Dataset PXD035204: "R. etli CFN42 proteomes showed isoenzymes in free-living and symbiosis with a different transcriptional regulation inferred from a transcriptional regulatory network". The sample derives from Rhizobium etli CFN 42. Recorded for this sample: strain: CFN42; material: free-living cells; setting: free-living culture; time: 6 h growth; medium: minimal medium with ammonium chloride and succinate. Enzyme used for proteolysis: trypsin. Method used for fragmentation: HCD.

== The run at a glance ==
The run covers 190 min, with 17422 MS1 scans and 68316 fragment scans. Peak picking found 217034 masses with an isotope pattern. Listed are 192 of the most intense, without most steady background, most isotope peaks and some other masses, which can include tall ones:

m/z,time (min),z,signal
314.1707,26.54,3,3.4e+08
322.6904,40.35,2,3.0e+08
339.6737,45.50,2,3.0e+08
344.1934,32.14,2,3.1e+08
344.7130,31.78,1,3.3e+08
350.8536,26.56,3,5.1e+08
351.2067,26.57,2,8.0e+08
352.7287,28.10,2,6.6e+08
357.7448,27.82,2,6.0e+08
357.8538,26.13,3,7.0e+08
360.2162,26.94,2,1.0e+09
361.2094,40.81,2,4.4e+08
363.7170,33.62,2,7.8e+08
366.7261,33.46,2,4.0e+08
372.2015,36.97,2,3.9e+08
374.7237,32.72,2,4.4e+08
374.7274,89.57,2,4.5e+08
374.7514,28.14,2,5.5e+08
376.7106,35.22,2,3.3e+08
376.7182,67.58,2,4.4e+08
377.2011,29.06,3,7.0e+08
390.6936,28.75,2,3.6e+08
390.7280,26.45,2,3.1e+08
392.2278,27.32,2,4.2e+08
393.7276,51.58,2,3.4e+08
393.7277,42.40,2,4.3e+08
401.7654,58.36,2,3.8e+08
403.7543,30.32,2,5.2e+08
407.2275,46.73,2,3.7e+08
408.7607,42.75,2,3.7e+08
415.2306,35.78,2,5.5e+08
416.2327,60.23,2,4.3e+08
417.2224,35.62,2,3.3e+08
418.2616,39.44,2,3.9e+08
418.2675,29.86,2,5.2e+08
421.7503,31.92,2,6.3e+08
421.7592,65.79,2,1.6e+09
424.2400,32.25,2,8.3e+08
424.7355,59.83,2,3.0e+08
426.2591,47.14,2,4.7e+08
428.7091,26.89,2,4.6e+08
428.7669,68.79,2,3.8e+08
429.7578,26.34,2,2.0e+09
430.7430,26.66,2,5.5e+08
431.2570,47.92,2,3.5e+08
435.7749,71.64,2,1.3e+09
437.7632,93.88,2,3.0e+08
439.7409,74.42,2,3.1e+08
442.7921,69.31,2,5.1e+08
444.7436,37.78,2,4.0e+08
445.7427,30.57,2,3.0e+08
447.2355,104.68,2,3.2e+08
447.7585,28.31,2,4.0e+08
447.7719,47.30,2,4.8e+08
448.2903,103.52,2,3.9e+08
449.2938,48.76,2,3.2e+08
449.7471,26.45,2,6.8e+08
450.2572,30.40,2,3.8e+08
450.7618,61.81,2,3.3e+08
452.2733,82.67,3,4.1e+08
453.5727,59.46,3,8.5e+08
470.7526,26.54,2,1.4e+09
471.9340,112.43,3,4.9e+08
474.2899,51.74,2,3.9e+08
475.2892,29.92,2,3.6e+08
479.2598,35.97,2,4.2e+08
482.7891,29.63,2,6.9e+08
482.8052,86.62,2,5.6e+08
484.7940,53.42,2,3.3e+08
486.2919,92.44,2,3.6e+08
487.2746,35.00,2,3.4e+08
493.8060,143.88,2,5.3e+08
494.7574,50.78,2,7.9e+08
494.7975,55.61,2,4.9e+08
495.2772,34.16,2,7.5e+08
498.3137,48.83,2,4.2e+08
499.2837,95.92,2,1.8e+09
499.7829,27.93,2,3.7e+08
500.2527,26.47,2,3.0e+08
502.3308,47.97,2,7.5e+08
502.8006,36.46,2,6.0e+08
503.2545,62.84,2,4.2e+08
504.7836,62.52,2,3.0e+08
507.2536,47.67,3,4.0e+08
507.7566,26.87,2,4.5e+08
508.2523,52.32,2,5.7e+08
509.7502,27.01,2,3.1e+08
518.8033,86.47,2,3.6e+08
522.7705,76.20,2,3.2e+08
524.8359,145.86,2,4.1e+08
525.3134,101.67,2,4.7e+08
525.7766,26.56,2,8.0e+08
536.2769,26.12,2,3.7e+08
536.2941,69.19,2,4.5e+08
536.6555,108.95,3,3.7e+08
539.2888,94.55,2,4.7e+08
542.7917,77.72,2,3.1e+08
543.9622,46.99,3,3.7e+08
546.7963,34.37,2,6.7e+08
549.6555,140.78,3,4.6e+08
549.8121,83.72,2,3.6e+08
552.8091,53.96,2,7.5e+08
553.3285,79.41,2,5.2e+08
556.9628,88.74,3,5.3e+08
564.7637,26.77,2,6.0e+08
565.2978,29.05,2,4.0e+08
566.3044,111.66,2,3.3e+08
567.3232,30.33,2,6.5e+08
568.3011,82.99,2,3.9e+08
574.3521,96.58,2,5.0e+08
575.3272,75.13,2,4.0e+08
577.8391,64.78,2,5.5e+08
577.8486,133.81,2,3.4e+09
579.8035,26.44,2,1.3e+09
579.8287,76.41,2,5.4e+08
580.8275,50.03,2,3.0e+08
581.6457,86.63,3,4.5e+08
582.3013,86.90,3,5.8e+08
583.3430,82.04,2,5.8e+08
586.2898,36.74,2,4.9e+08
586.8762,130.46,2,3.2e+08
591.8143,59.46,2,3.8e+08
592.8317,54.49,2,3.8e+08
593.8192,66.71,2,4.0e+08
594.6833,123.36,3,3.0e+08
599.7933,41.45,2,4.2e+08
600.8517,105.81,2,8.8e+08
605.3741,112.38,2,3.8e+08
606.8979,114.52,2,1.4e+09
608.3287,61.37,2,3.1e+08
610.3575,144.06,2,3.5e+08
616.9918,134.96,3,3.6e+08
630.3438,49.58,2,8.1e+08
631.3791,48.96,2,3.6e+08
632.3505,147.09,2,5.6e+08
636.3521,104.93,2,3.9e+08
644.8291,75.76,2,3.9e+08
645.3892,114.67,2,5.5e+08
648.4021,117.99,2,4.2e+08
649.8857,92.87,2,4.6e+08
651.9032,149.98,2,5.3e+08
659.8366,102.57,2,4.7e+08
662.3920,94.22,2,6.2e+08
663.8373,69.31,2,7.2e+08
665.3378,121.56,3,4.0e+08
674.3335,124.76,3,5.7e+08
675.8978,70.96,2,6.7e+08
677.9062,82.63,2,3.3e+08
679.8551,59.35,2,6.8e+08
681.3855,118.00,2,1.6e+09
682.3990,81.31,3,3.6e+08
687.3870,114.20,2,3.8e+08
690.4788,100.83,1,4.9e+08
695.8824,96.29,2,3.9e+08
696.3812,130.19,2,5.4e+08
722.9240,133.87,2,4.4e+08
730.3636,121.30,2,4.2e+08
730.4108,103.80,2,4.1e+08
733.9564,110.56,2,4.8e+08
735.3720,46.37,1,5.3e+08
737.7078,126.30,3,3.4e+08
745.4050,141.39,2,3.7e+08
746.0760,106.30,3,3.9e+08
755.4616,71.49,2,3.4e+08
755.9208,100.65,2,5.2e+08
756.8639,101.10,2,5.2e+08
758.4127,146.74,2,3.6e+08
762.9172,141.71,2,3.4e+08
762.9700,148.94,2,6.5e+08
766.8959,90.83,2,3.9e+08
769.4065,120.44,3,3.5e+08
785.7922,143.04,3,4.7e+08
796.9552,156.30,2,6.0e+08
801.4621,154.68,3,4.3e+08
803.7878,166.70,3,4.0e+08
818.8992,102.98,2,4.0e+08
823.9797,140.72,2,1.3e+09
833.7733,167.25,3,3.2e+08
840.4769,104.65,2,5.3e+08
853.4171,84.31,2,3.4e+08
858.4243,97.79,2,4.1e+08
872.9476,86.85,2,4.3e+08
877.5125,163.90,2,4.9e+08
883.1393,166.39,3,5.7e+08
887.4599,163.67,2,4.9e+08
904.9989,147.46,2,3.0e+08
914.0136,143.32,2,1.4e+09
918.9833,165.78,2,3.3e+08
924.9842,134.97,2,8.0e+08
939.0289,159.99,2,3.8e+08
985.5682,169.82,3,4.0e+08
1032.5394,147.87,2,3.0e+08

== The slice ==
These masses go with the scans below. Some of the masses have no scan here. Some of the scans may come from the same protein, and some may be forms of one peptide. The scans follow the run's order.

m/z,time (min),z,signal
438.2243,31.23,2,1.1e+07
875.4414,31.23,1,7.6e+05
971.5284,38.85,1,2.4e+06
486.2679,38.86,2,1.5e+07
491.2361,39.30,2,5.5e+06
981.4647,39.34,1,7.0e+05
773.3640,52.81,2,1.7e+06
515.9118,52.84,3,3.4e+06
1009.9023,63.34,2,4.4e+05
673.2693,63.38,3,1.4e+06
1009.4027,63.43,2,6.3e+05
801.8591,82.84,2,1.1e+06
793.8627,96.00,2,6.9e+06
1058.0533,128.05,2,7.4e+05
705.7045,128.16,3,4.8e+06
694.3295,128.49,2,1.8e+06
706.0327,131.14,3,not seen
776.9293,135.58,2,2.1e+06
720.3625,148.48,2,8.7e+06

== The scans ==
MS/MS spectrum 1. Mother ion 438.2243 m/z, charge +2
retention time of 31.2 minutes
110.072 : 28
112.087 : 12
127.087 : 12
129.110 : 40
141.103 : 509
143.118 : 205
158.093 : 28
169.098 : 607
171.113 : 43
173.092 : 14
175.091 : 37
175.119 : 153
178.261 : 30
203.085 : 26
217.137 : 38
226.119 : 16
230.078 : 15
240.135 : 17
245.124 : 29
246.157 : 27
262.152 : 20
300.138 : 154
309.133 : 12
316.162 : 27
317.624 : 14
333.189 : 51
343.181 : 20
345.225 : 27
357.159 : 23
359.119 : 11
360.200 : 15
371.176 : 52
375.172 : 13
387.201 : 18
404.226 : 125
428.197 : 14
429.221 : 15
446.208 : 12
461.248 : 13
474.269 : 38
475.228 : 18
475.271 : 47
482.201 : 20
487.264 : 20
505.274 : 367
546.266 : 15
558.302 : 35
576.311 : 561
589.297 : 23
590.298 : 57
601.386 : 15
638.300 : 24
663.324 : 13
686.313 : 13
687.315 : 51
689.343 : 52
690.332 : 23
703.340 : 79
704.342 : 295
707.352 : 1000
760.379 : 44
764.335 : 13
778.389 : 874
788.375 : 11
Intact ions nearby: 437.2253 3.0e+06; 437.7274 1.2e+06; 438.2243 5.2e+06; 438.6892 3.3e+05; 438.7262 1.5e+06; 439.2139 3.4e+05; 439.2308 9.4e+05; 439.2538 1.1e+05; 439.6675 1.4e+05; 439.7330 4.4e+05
Identified fragments: y1 at 175.119 | y2 at 262.152 | y3 at 333.189 | y4 at 404.226 | y5 at 505.274 | y6 at 576.311 | y7 at 707.352 | y8 at 778.389 | b2 at 169.098 | b3 at 300.138 | b4 at 371.176 | y1-NH3 at 158.093 | y2-NH3 at 245.124 | y3-NH3 at 316.162 | y4-NH3 at 387.201 | y5-H2O at 487.264 | y6-H2O at 558.302 | y7-H2O at 689.343 | y7-NH3 at 690.332 | y8-H2O at 760.379 | a2 at 141.103 | a4 at 343.181 | prec-H2O²⁺ at 429.221 | int. AT at 173.092 | int. AM-CO at 175.091 | int. AM at 203.085 | int. AMAT at 375.172 | imm. R-NH3 at 112.087
Likeliest peptide: PAMATAASR (confidence 99%)

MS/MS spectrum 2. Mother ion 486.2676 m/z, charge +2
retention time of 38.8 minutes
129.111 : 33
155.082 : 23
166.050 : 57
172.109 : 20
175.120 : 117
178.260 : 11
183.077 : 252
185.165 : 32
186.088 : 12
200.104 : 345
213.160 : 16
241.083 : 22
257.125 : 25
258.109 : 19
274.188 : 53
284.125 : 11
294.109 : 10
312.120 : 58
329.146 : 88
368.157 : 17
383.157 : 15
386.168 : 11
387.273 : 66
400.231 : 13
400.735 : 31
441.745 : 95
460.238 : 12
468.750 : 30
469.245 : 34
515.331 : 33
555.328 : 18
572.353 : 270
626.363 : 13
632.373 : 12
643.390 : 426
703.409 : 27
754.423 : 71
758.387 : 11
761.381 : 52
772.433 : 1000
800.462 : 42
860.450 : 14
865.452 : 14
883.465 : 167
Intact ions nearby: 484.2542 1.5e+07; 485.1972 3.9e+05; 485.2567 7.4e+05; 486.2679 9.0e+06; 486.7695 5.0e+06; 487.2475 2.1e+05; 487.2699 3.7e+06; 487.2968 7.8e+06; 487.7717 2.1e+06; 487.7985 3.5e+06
Identified fragments: y1 at 175.120 | y2 at 274.188 | y3 at 387.273 | y4 at 515.331 | y5 at 572.353 | y6 at 643.390 | y7 at 772.433 | b2 at 200.104 | b3 at 329.146 | y5-NH3 at 555.328 | y6-NH3 at 626.363 | y7-H2O at 754.423 | y8-NH3 at 883.465 | y8-H2O²⁺ at 441.745 | b2-NH3 at 183.077 | b3-NH3 at 312.120 | b4-NH3 at 383.157 | a2 at 172.109 | int. LV-CO at 185.165 | int. GQ at 186.088 | int. LV at 213.160 | int. AGQ at 257.125 | int. QE at 258.109 | int. QEAG at 386.168
Likeliest peptide: AQEAGQLVR (confidence 99%)

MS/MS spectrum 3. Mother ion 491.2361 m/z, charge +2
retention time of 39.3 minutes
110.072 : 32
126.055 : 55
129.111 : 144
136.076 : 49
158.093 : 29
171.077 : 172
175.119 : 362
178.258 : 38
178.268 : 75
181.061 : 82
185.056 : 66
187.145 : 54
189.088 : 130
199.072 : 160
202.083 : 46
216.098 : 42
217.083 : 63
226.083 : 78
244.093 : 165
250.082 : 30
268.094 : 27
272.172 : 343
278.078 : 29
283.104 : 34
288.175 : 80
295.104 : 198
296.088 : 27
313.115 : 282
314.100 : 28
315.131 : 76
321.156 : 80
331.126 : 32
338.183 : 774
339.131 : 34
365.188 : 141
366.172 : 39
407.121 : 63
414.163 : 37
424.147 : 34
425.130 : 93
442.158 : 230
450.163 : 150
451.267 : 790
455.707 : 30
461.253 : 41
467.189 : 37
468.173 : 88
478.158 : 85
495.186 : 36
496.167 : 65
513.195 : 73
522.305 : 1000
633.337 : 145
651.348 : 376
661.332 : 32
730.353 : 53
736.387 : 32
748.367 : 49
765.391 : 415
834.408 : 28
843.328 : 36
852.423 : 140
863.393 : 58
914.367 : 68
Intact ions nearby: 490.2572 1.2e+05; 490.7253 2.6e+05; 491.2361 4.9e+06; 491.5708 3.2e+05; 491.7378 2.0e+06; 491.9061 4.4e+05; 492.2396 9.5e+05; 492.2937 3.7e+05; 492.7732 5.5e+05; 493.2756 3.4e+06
Identified fragments: y1 at 175.119 | y2 at 338.183 | y3 at 451.267 | y4 at 522.305 | y5 at 651.348 | y6 at 765.391 | y7 at 852.423 | b2 at 217.083 | b3 at 331.126 | y1-NH3 at 158.093 | y2-NH3 at 321.156 | y5-H2O at 633.337 | y6-NH3 at 748.367 | y7-H2O at 834.408 | b2-H2O at 199.072 | b3-H2O at 313.115 | b3-NH3 at 314.100 | b4-H2O at 442.158 | b5-H2O at 513.195 | a2 at 189.088 | int. SN at 202.083 | int. NE-CO at 216.098 | int. NE-H2O at 226.083 | int. NE at 244.093 | int. NEA at 315.131 | imm. Y at 136.076
Likeliest peptide: ESNEALYR (confidence 99%)

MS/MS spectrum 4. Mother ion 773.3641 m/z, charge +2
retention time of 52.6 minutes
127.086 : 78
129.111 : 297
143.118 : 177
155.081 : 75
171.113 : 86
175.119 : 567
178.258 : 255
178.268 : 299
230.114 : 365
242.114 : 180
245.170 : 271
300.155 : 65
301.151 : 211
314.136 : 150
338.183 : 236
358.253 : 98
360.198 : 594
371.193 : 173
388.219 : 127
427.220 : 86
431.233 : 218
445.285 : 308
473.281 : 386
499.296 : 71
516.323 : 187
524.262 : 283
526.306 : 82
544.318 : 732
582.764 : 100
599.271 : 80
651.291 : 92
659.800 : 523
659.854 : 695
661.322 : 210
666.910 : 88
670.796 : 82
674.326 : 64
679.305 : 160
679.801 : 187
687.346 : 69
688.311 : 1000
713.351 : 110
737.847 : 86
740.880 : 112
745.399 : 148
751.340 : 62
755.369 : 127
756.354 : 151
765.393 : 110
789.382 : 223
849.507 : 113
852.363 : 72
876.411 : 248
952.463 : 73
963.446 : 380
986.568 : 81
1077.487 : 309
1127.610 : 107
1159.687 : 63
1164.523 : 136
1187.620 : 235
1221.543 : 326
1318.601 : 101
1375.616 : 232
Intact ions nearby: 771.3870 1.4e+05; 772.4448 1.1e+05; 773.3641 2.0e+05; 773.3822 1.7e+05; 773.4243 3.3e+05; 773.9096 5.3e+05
Identified fragments: y1 at 175.119 | y2 at 338.183 | y3 at 524.262 | y4 at 661.322 | y6 at 789.382 | y7 at 876.411 | y8 at 963.446 | y9 at 1077.487 | y10 at 1164.523 | y10²⁺ at 582.764 | y11 at 1221.543 | y12 at 1318.601 | y12²⁺ at 659.800 | y13 at 1375.616 | y13²⁺ at 688.311 | y14²⁺ at 737.847 | b2 at 171.113 | y12-NH3²⁺ at 651.291 | y13-H2O²⁺ at 679.305 | y13-NH3²⁺ at 679.801 | a2 at 143.118 | int. GP-CO at 127.086 | int. GP at 155.081 | int. PGS at 242.114
Likeliest peptide: AVGPGSNSSGAHWYR (confidence 99%)

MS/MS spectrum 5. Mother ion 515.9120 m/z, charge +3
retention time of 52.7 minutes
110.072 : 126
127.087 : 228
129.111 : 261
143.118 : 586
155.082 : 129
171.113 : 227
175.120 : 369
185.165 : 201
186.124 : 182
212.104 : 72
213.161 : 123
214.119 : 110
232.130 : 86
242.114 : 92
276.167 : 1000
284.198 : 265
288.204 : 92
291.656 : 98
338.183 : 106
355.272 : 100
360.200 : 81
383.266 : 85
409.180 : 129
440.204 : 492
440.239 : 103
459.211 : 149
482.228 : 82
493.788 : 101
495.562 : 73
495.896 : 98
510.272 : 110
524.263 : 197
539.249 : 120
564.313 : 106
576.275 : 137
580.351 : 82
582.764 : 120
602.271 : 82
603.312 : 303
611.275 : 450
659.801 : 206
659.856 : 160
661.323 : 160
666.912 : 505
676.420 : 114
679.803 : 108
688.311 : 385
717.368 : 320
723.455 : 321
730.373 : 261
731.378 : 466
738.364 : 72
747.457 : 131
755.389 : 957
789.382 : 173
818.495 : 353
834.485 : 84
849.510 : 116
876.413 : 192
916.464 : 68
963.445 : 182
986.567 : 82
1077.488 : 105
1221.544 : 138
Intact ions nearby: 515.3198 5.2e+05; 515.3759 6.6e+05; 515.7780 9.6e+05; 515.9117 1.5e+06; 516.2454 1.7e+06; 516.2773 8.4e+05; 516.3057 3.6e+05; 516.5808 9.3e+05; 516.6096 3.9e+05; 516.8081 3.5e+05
The same neutral mass as scan 4, in a different charge state and at about the same time. Shared peaks include scan 4's y6, y7, y8, y9, y10²⁺, y11, y12²⁺ and y13²⁺.
Identified fragments: y1 at 175.120 | y2 at 338.183 | y3 at 524.263 | y4 at 661.323 | y6 at 789.382 | y7 at 876.413 | y8 at 963.445 | y8²⁺ at 482.228 | y9 at 1077.488 | y9²⁺ at 539.249 | y10²⁺ at 582.764 | y11 at 1221.544 | y11²⁺ at 611.275 | y12²⁺ at 659.801 | y12³⁺ at 440.204 | y13²⁺ at 688.311 | y13³⁺ at 459.211 | b2 at 171.113 | y11-H2O²⁺ at 602.271 | y13-NH3²⁺ at 679.803 | a2 at 143.118 | int. GPG at 212.104 | int. PGS at 242.114 | imm. H at 110.072
Likeliest peptide: AVGPGSNSSGAHWYR (confidence 99%)

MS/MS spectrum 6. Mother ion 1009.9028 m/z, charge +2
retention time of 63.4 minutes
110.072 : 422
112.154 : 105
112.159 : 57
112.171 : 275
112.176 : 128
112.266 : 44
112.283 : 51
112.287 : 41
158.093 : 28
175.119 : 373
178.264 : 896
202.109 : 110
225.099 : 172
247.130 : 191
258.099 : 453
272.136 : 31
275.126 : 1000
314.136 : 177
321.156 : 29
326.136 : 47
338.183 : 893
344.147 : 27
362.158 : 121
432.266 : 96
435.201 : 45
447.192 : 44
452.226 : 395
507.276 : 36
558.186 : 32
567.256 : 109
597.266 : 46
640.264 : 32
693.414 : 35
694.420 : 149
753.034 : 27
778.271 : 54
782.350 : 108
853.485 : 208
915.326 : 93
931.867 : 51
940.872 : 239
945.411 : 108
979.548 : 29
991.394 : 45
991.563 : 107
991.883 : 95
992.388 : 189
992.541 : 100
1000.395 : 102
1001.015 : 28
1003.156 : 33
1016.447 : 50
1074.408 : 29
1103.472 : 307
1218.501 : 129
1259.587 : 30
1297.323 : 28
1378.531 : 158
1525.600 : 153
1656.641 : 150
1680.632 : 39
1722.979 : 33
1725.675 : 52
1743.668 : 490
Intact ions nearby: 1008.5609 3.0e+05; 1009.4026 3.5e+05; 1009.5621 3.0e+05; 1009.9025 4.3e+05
Identified fragments: y1 at 175.119 | y2 at 338.183 | y5 at 597.266 | y7 at 782.350 | y8 at 945.411 | y9 at 1016.447 | y10 at 1103.472 | y11 at 1218.501 | y12 at 1378.531 | y13 at 1525.600 | y14 at 1656.641 | y15 at 1743.668 | y16²⁺ at 940.872 | b2 at 275.126 | b3 at 362.158 | b5 at 640.264 | b7 at 915.326 | b15 at 1680.632 | y1-NH3 at 158.093 | y2-NH3 at 321.156 | y3-H2O at 435.201 | y15-H2O at 1725.675 | y16-H2O²⁺ at 931.867 | b3-H2O at 344.147 | a2 at 247.130 | prec-H2O²⁺ at 1000.395 | int. HS at 225.099 | imm. H at 110.072
Likeliest peptide: HHSMFC(cam)DSAYANSGDYR via the M+1 peak (confidence 99%)

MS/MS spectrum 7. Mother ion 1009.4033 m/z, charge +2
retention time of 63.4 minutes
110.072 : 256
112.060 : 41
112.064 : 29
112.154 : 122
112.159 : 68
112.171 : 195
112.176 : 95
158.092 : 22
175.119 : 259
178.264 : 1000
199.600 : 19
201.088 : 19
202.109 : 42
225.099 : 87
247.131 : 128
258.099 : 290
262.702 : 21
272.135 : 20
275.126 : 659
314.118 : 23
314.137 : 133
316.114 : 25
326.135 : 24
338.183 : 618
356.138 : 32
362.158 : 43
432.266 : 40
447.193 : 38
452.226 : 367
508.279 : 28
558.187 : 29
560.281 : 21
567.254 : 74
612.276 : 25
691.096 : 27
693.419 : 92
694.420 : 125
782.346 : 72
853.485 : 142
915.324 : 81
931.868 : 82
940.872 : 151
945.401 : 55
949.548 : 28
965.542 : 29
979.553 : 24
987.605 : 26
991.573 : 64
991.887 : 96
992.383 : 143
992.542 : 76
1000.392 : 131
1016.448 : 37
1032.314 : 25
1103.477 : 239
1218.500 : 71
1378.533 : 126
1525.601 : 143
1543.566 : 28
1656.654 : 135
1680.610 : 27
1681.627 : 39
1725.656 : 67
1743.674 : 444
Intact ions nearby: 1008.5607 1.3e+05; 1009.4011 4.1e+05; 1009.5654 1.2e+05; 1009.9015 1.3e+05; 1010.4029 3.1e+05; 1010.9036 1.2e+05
Identified fragments: y1 at 175.119 | y2 at 338.183 | y7 at 782.346 | y8 at 945.401 | y9 at 1016.448 | y10 at 1103.477 | y11 at 1218.500 | y12 at 1378.533 | y13 at 1525.601 | y14 at 1656.654 | y15 at 1743.674 | y16²⁺ at 940.872 | b2 at 275.126 | b3 at 362.158 | b7 at 915.324 | b15 at 1680.610 | y1-NH3 at 158.092 | y15-H2O at 1725.656 | y16-H2O²⁺ at 931.868 | a2 at 247.131 | prec-H2O²⁺ at 1000.392 | int. HS at 225.099 | int. HSM at 356.138 | imm. H at 110.072 | b15+i at 1681.627
Likeliest peptide: HHSMFC(cam)DSAYANSGDYR (confidence 99%)

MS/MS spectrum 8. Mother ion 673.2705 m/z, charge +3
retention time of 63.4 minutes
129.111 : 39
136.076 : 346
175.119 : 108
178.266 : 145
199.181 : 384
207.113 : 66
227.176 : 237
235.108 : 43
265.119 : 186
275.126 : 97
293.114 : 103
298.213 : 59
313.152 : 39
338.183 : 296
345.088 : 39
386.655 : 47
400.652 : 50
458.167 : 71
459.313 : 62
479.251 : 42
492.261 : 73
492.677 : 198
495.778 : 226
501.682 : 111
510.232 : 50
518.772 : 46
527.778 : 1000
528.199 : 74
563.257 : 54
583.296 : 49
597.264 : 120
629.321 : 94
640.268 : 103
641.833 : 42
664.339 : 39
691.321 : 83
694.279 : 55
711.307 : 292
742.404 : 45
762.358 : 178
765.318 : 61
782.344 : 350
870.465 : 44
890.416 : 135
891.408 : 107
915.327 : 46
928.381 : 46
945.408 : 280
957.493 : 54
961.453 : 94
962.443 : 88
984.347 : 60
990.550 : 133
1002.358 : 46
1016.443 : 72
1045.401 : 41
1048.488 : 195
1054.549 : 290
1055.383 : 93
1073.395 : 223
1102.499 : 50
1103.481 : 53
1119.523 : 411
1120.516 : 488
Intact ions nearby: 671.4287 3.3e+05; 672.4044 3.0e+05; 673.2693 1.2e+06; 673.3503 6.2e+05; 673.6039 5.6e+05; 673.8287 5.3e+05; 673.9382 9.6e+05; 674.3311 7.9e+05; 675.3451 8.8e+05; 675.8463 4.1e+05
The same neutral mass as scan 7, in a different charge state and at about the same time. Recurring here: scan 7's b2, b7, y1, y2, y7, y8, y9 and y10.
Identified fragments: y1 at 175.119 | y2 at 338.183 | y4 at 510.232 | y5 at 597.264 | y6 at 711.307 | y7 at 782.344 | y8 at 945.408 | y9 at 1016.443 | y10 at 1103.481 | b2 at 275.126 | b5 at 640.268 | b6²⁺ at 400.652 | b7 at 915.327 | b7²⁺ at 458.167 | b8 at 1002.358 | b8²⁺ at 501.682 | b9 at 1073.395 | y6-NH3 at 694.279 | y7-NH3 at 765.318 | y8-NH3 at 928.381 | b8-H2O at 984.347 | b8-H2O²⁺ at 492.677 | b9-H2O at 1055.383 | b9-H2O²⁺ at 528.199 | a9 at 1045.401 | imm. Y at 136.076
Likeliest peptide: HHSMFC(cam)DSAYANSGDYR (confidence 99%)
Probably co-isolated: IIASAQAQMQER, 2+, precursor 673.35. Ions: b2 at 227.176 | b3 at 298.213 | y5 at 691.321 | y6 at 762.358 | y7 at 890.416 | y8 at 961.453 | y9 at 1048.488 | y10 at 1119.523

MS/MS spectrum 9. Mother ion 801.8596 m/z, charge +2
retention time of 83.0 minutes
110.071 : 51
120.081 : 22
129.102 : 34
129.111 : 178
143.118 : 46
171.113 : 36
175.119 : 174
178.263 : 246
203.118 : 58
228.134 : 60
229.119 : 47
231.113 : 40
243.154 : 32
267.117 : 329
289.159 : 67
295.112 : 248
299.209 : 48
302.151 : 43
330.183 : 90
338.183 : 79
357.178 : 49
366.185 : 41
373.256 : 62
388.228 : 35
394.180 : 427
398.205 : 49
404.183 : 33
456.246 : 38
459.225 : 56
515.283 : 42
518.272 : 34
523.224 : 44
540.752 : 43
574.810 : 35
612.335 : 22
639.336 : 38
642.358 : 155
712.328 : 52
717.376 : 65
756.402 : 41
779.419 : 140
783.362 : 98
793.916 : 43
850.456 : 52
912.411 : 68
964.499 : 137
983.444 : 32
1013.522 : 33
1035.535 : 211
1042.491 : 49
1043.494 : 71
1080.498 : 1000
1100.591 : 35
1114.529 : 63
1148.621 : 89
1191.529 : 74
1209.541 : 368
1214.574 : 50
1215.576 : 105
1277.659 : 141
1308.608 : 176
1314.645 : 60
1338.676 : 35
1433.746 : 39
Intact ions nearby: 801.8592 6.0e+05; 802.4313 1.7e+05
Identified fragments: y1 at 175.119 | y2 at 338.183 | y6 at 712.328 | y7 at 783.362 | y8 at 912.411 | y9 at 983.444 | y10 at 1080.498 | y10²⁺ at 540.752 | y11 at 1209.541 | y12 at 1308.608 | b2 at 295.112 | b3 at 394.180 | b4 at 523.224 | y11-H2O at 1191.529 | b2-CH4SO at 231.113 | b3-CH4SO at 330.183 | b4-CH4SO at 459.225 | a2 at 267.117 | a3 at 366.185 | int. VE at 229.119 | imm. F at 120.081
Likeliest peptide: M(ox)FVEPAEASSAEYR (confidence 99%)
Probably co-isolated: AVGVEIANAHGPDVVR, 2+, precursor 802.43. Ions: b2 at 171.113 | b3 at 228.134 | y3 at 373.256 | b5 at 456.246 | y6 at 642.358 | y7 at 779.419 | y8 at 850.456 | y9 at 964.499 | y10 at 1035.535 | y11 at 1148.621 | y12 at 1277.659 | y14 at 1433.746

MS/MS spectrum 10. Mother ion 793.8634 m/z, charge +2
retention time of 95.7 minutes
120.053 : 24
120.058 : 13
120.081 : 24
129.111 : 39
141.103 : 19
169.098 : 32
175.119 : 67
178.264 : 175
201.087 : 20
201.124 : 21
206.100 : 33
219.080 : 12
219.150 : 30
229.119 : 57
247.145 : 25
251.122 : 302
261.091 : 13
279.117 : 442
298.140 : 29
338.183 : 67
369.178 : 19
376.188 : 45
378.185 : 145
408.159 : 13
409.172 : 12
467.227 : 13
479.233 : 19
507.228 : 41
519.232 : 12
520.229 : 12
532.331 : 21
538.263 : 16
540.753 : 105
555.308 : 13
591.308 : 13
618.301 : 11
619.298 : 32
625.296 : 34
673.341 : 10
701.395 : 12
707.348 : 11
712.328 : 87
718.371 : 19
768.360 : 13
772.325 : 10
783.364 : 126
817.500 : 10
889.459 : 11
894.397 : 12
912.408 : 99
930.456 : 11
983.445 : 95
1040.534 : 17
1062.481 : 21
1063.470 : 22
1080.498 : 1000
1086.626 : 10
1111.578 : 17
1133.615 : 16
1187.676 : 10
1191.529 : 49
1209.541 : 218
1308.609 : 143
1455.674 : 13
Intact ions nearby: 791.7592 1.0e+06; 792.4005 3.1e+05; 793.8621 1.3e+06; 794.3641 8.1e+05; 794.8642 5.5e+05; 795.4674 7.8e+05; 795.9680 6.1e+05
Against scan 9, this peptide measures about 15.99 Da lighter. Recurring here: that scan's y6, y7, y8, y9, y10, y10²⁺, y11 and y12. Moved by the same mass: that scan's b2 to 279.117, b3 to 378.185, b4 to 507.228.
Identified fragments: y1 at 175.119 | y2 at 338.183 | y3 at 467.227 | y4 at 538.263 | y5 at 625.296 | y6 at 712.328 | y7 at 783.364 | y8 at 912.408 | y9 at 983.445 | y10 at 1080.498 | y10²⁺ at 540.753 | y11 at 1209.541 | y12 at 1308.609 | y13 at 1455.674 | b2 at 279.117 | b3 at 378.185 | b4 at 507.228 | y8-H2O at 894.397 | y10-H2O at 1062.481 | y10-NH3 at 1063.470 | y11-H2O at 1191.529 | a2 at 251.122 | a4 at 479.233 | int. PA-CO at 141.103 | int. PA at 169.098 | int. AE at 201.087 | int. VE-CO at 201.124 | int. FV-CO at 219.150 | int. VE at 229.119 | int. FV at 247.145 | int. EPA at 298.140 | int. PAEA at 369.178 | int. FVE at 376.188 | imm. F at 120.081
Likeliest peptide: MFVEPAEASSAEYR (confidence 99%)

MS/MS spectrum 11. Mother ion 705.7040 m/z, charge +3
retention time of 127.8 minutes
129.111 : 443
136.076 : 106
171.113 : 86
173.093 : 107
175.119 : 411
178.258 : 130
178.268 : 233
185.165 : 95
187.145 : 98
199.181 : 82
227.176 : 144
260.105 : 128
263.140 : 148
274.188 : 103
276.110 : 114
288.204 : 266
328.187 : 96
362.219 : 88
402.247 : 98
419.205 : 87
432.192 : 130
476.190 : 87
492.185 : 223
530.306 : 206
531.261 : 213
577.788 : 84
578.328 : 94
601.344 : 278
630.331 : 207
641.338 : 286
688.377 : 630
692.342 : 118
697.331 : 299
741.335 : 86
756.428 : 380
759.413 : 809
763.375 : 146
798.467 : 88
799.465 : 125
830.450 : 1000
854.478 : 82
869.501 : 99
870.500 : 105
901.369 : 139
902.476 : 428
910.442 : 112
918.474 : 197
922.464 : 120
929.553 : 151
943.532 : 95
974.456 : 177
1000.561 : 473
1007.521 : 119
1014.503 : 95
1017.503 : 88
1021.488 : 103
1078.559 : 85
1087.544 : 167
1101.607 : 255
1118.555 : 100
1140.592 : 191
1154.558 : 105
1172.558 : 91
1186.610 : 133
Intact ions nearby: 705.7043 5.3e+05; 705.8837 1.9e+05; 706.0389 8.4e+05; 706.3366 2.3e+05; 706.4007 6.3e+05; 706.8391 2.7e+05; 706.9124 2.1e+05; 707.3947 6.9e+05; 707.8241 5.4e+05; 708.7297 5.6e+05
Identified fragments: y1 at 175.119 | y2 at 274.188 | y3 at 402.247 | y4 at 530.306 | y5 at 601.344 | y6 at 688.377 | y7 at 759.413 | y8 at 830.450 | y9 at 943.532 | y10 at 1000.561 | y11 at 1101.607 | b2 at 173.093 | b4 at 432.192 | b5 at 531.261 | b6 at 630.331 | b10 at 1014.503 | b12-H2O at 1154.558 | int. VA at 171.113 | int. MQ at 260.105
Likeliest peptide: TAMQVVAQNATGIAASAQQVR (confidence 99%)

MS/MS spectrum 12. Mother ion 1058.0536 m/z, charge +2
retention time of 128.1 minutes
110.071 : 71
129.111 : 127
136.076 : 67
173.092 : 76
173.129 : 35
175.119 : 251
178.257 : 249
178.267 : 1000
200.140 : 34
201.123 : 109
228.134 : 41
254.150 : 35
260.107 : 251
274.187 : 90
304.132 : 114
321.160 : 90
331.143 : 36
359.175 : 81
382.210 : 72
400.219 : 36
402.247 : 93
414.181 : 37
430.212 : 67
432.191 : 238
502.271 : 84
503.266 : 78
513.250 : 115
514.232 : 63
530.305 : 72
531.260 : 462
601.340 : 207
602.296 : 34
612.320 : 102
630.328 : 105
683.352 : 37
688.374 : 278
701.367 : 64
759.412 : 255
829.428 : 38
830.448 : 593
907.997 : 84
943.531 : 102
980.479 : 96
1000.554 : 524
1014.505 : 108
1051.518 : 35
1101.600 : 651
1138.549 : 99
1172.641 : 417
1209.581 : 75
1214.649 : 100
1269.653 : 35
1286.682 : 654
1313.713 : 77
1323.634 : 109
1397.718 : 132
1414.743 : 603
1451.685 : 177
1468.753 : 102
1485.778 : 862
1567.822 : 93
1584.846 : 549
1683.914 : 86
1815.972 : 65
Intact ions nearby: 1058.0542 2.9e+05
Same neutral mass as scan 11, in a different charge state and at about the same time. The peaks in common include that scan's y4, y5, y6, y7, y8, y9, y10 and y11.
Identified fragments: y1 at 175.119 | y2 at 274.187 | y3 at 402.247 | y4 at 530.305 | y5 at 601.340 | y6 at 688.374 | y7 at 759.412 | y8 at 830.448 | y9 at 943.531 | y10 at 1000.554 | y11 at 1101.600 | y12 at 1172.641 | y13 at 1286.682 | y14 at 1414.743 | y15 at 1485.778 | y16 at 1584.846 | y17 at 1683.914 | b2 at 173.092 | b3 at 304.132 | b4 at 432.191 | b5 at 531.260 | b6 at 630.328 | b7 at 701.367 | b8 at 829.428 | b10 at 1014.505 | y13-NH3 at 1269.653 | y14-NH3 at 1397.718 | y15-NH3 at 1468.753 | y16-NH3 at 1567.822 | b4-H2O at 414.181 | b5-H2O at 513.250 | b5-NH3 at 514.232 | b6-H2O at 612.320 | b7-H2O at 683.352 | a5 at 503.266 | int. QV-CO at 200.140 | int. QV at 228.134 | int. MQ at 260.107 | int. AMQ at 331.143 | int. MQV at 359.175 | int. AMQV at 430.212
Likeliest peptide: TAMQVVAQNATGIAASAQQVR (confidence 99%)

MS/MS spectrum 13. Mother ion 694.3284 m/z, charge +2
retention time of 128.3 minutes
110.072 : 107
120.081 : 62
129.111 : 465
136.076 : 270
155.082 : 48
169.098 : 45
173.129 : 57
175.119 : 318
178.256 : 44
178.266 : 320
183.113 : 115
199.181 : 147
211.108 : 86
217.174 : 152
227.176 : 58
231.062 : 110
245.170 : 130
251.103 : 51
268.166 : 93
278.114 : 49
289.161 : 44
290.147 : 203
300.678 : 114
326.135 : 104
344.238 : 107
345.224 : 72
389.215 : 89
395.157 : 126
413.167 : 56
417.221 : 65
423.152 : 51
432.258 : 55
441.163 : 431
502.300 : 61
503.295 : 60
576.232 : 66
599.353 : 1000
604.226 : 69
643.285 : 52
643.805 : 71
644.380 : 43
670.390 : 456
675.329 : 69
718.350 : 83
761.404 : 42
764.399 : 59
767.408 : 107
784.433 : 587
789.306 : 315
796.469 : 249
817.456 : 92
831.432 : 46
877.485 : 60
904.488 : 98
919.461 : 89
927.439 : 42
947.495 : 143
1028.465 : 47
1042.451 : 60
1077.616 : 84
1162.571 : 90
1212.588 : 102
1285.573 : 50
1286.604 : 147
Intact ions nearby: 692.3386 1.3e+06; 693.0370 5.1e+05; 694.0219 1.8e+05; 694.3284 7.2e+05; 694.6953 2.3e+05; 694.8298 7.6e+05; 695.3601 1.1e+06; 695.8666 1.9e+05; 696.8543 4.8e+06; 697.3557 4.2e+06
Identified fragments: y1 at 175.119 | y2 at 290.147 | y3 at 389.215 | y4 at 502.300 | y5 at 599.353 | y6 at 670.390 | y7 at 784.433 | y8 at 947.495 | b2 at 211.108 | b3 at 326.135 | b4 at 441.163 | b5 at 604.226 | b7 at 789.306 | y7-NH3 at 767.408 | b4-H2O at 423.152 | a2 at 183.113 | a4 at 413.167 | a5 at 576.232 | int. AP at 169.098 | int. DD at 231.062 | int. YN at 278.114 | imm. Y at 136.076
Likeliest peptide: (pyro)-QVDDYNAPLVDR (confidence 99%)

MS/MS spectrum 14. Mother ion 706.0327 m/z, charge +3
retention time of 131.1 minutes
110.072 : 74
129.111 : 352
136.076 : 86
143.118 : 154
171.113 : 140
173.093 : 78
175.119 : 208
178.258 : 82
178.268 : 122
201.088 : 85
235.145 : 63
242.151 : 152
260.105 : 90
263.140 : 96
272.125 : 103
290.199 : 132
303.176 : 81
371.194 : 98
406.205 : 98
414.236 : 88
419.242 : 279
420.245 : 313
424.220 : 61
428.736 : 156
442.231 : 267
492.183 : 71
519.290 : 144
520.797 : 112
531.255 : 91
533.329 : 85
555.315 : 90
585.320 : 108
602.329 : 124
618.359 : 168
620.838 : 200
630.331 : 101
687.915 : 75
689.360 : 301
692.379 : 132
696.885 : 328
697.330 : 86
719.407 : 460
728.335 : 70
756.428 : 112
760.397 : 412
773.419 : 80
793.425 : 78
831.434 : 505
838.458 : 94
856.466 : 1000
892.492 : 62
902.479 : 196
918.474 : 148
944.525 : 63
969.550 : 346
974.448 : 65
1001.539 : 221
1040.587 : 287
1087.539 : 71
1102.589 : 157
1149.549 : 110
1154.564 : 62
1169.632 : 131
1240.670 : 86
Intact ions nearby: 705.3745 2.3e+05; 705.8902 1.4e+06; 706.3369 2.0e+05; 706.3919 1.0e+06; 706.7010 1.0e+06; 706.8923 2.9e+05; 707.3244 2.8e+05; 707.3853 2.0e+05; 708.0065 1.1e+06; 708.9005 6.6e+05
Compared with scan 12, the neutral mass is about 0.98 Da heavier. Recurring here: that scan's b2, b6 and y1. Moved by the same mass: scan 12's y5 to 602.329, y6 to 689.360, y7 to 760.397, y8 to 831.434, y9 to 944.525.
Identified fragments: y1 at 175.119 | y5 at 602.329 | y6 at 689.360 | y7 at 760.397 | y8 at 831.434 | y9 at 944.525 | y10 at 1001.539 | y11 at 1102.589 | y16²⁺ at 793.425 | b2 at 173.093 | b6 at 630.331 | b12-H2O at 1154.564 | int. GIA at 242.151
Likeliest peptide: TAMQVVAQNATGIAASAQQ(deam)VR (confidence 50%); else TAMQVVAQNATGIAASAQ(deam)QVR (confidence 45%)

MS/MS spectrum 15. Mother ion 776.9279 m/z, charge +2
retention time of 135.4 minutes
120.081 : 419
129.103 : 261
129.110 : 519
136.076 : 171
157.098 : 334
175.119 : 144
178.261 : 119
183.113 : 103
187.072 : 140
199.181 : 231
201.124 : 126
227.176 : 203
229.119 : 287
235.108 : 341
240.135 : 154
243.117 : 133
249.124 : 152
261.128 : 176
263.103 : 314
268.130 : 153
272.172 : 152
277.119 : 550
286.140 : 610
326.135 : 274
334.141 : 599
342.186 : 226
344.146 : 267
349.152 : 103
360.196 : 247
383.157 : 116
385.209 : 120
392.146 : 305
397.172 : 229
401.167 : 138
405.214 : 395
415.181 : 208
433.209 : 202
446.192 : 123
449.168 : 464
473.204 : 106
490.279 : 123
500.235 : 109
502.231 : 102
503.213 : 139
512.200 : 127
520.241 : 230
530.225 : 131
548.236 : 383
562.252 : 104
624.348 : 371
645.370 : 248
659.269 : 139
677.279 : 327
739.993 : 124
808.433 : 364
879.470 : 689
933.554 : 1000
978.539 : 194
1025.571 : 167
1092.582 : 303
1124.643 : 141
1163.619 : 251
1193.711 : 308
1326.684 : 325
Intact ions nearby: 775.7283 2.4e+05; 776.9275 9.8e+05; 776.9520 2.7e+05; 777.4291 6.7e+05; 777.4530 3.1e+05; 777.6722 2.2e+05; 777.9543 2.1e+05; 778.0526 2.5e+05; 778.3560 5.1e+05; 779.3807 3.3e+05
Identified fragments: y1 at 175.119 | y7 at 645.370 | y8 at 808.433 | y9 at 879.470 | y10 at 978.539 | y11 at 1092.582 | y12 at 1163.619 | y13 at 1326.684 | b2 at 227.176 | a2 at 199.181 | imm. Y at 136.076
Likeliest peptide: IIYANVAYGALTGAR (confidence 99%)

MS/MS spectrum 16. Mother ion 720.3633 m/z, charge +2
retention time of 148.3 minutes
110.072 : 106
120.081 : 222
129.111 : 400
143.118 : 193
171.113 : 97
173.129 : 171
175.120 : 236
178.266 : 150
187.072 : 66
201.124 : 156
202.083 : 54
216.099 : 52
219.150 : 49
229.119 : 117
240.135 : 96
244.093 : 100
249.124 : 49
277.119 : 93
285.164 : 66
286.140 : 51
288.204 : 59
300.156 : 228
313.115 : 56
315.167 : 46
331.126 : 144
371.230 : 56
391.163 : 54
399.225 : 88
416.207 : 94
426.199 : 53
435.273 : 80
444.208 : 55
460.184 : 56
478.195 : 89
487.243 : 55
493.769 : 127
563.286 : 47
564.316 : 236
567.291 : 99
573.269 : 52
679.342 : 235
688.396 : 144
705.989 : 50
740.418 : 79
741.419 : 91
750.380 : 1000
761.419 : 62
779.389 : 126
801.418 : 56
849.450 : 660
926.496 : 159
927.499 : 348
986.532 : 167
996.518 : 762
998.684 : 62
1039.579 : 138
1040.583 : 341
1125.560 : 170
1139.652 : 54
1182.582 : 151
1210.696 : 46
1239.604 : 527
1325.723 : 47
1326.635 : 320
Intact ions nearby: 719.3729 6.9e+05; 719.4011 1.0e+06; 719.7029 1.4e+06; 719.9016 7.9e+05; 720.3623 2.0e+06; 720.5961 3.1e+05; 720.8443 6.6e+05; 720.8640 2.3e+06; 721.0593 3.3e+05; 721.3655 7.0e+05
Identified fragments: y1 at 175.120 | y2 at 288.204 | y3 at 435.273 | y4 at 564.316 | y5 at 679.342 | y6 at 750.380 | y7 at 849.450 | y8 at 996.518 | y9 at 1125.560 | y9²⁺ at 563.286 | y10 at 1182.582 | y11 at 1239.604 | y12 at 1326.635 | b2 at 201.124 | b4 at 315.167 | b5 at 444.208 | b3-H2O at 240.135 | b5-H2O at 426.199 | b6-H2O at 573.269 | a2 at 173.129 | int. VA-CO at 143.118 | int. VA at 171.113 | int. GE at 187.072 | int. SGG at 202.083 | int. GGE at 244.093 | int. EF-CO at 249.124 | int. EF at 277.119 | int. VAD at 286.140 | int. SGGE at 331.126 | int. GGEF at 391.163 | imm. F at 120.081
Likeliest peptide: LSGGEFVADEFLR (confidence 99%)

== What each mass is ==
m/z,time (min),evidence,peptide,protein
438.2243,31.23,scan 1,PAMATAASR,mcpY
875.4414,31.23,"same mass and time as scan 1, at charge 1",PAMATAASR,mcpY
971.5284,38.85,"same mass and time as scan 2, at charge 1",AQEAGQLVR,mcpY
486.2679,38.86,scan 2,AQEAGQLVR,mcpY
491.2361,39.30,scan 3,ESNEALYR,histidine kinase (Q2K7T0)
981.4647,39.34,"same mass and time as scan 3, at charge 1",ESNEALYR,histidine kinase (Q2K7T0)
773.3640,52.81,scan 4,AVGPGSNSSGAHWYR,histidine kinase (Q2K7T0)
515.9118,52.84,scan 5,AVGPGSNSSGAHWYR,histidine kinase (Q2K7T0)
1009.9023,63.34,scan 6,HHSMFC(cam)DSAYANSGDYR via the M+1 peak,mcpY
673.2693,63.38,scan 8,HHSMFC(cam)DSAYANSGDYR,mcpY
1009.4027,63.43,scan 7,HHSMFC(cam)DSAYANSGDYR,mcpY
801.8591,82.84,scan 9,M(ox)FVEPAEASSAEYR,mcpY
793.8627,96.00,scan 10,MFVEPAEASSAEYR,mcpY
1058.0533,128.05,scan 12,TAMQVVAQNATGIAASAQQVR,mcpY
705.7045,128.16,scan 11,TAMQVVAQNATGIAASAQQVR,mcpY
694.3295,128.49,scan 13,(pyro)-QVDDYNAPLVDR,histidine kinase (Q2K7T0)
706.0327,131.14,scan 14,TAMQVVAQNATGIAASAQQ(deam)VR (site uncertain),mcpY
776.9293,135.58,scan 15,IIYANVAYGALTGAR,histidine kinase (Q2K7T0)
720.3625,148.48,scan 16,LSGGEFVADEFLR,mcpY

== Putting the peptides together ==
- Scans 1, 2, 6, 7, 8, 9, 10, 11, 12, 14 and 16: 6 peptides of Methyl-accepting chemotaxis protein (mcpY, Q2KB20). These scans cover residues 59-72, 177-193, 199-211, 295-315, 353-361 and 557-565 of its 596 residues.
- Scans 3, 4, 5, 13 and 15: 4 peptides of histidine kinase (RHE_CH02326, Q2K7T0). These scans cover residues 6-17, 108-122, 139-146 and 166-180 of its 867 residues.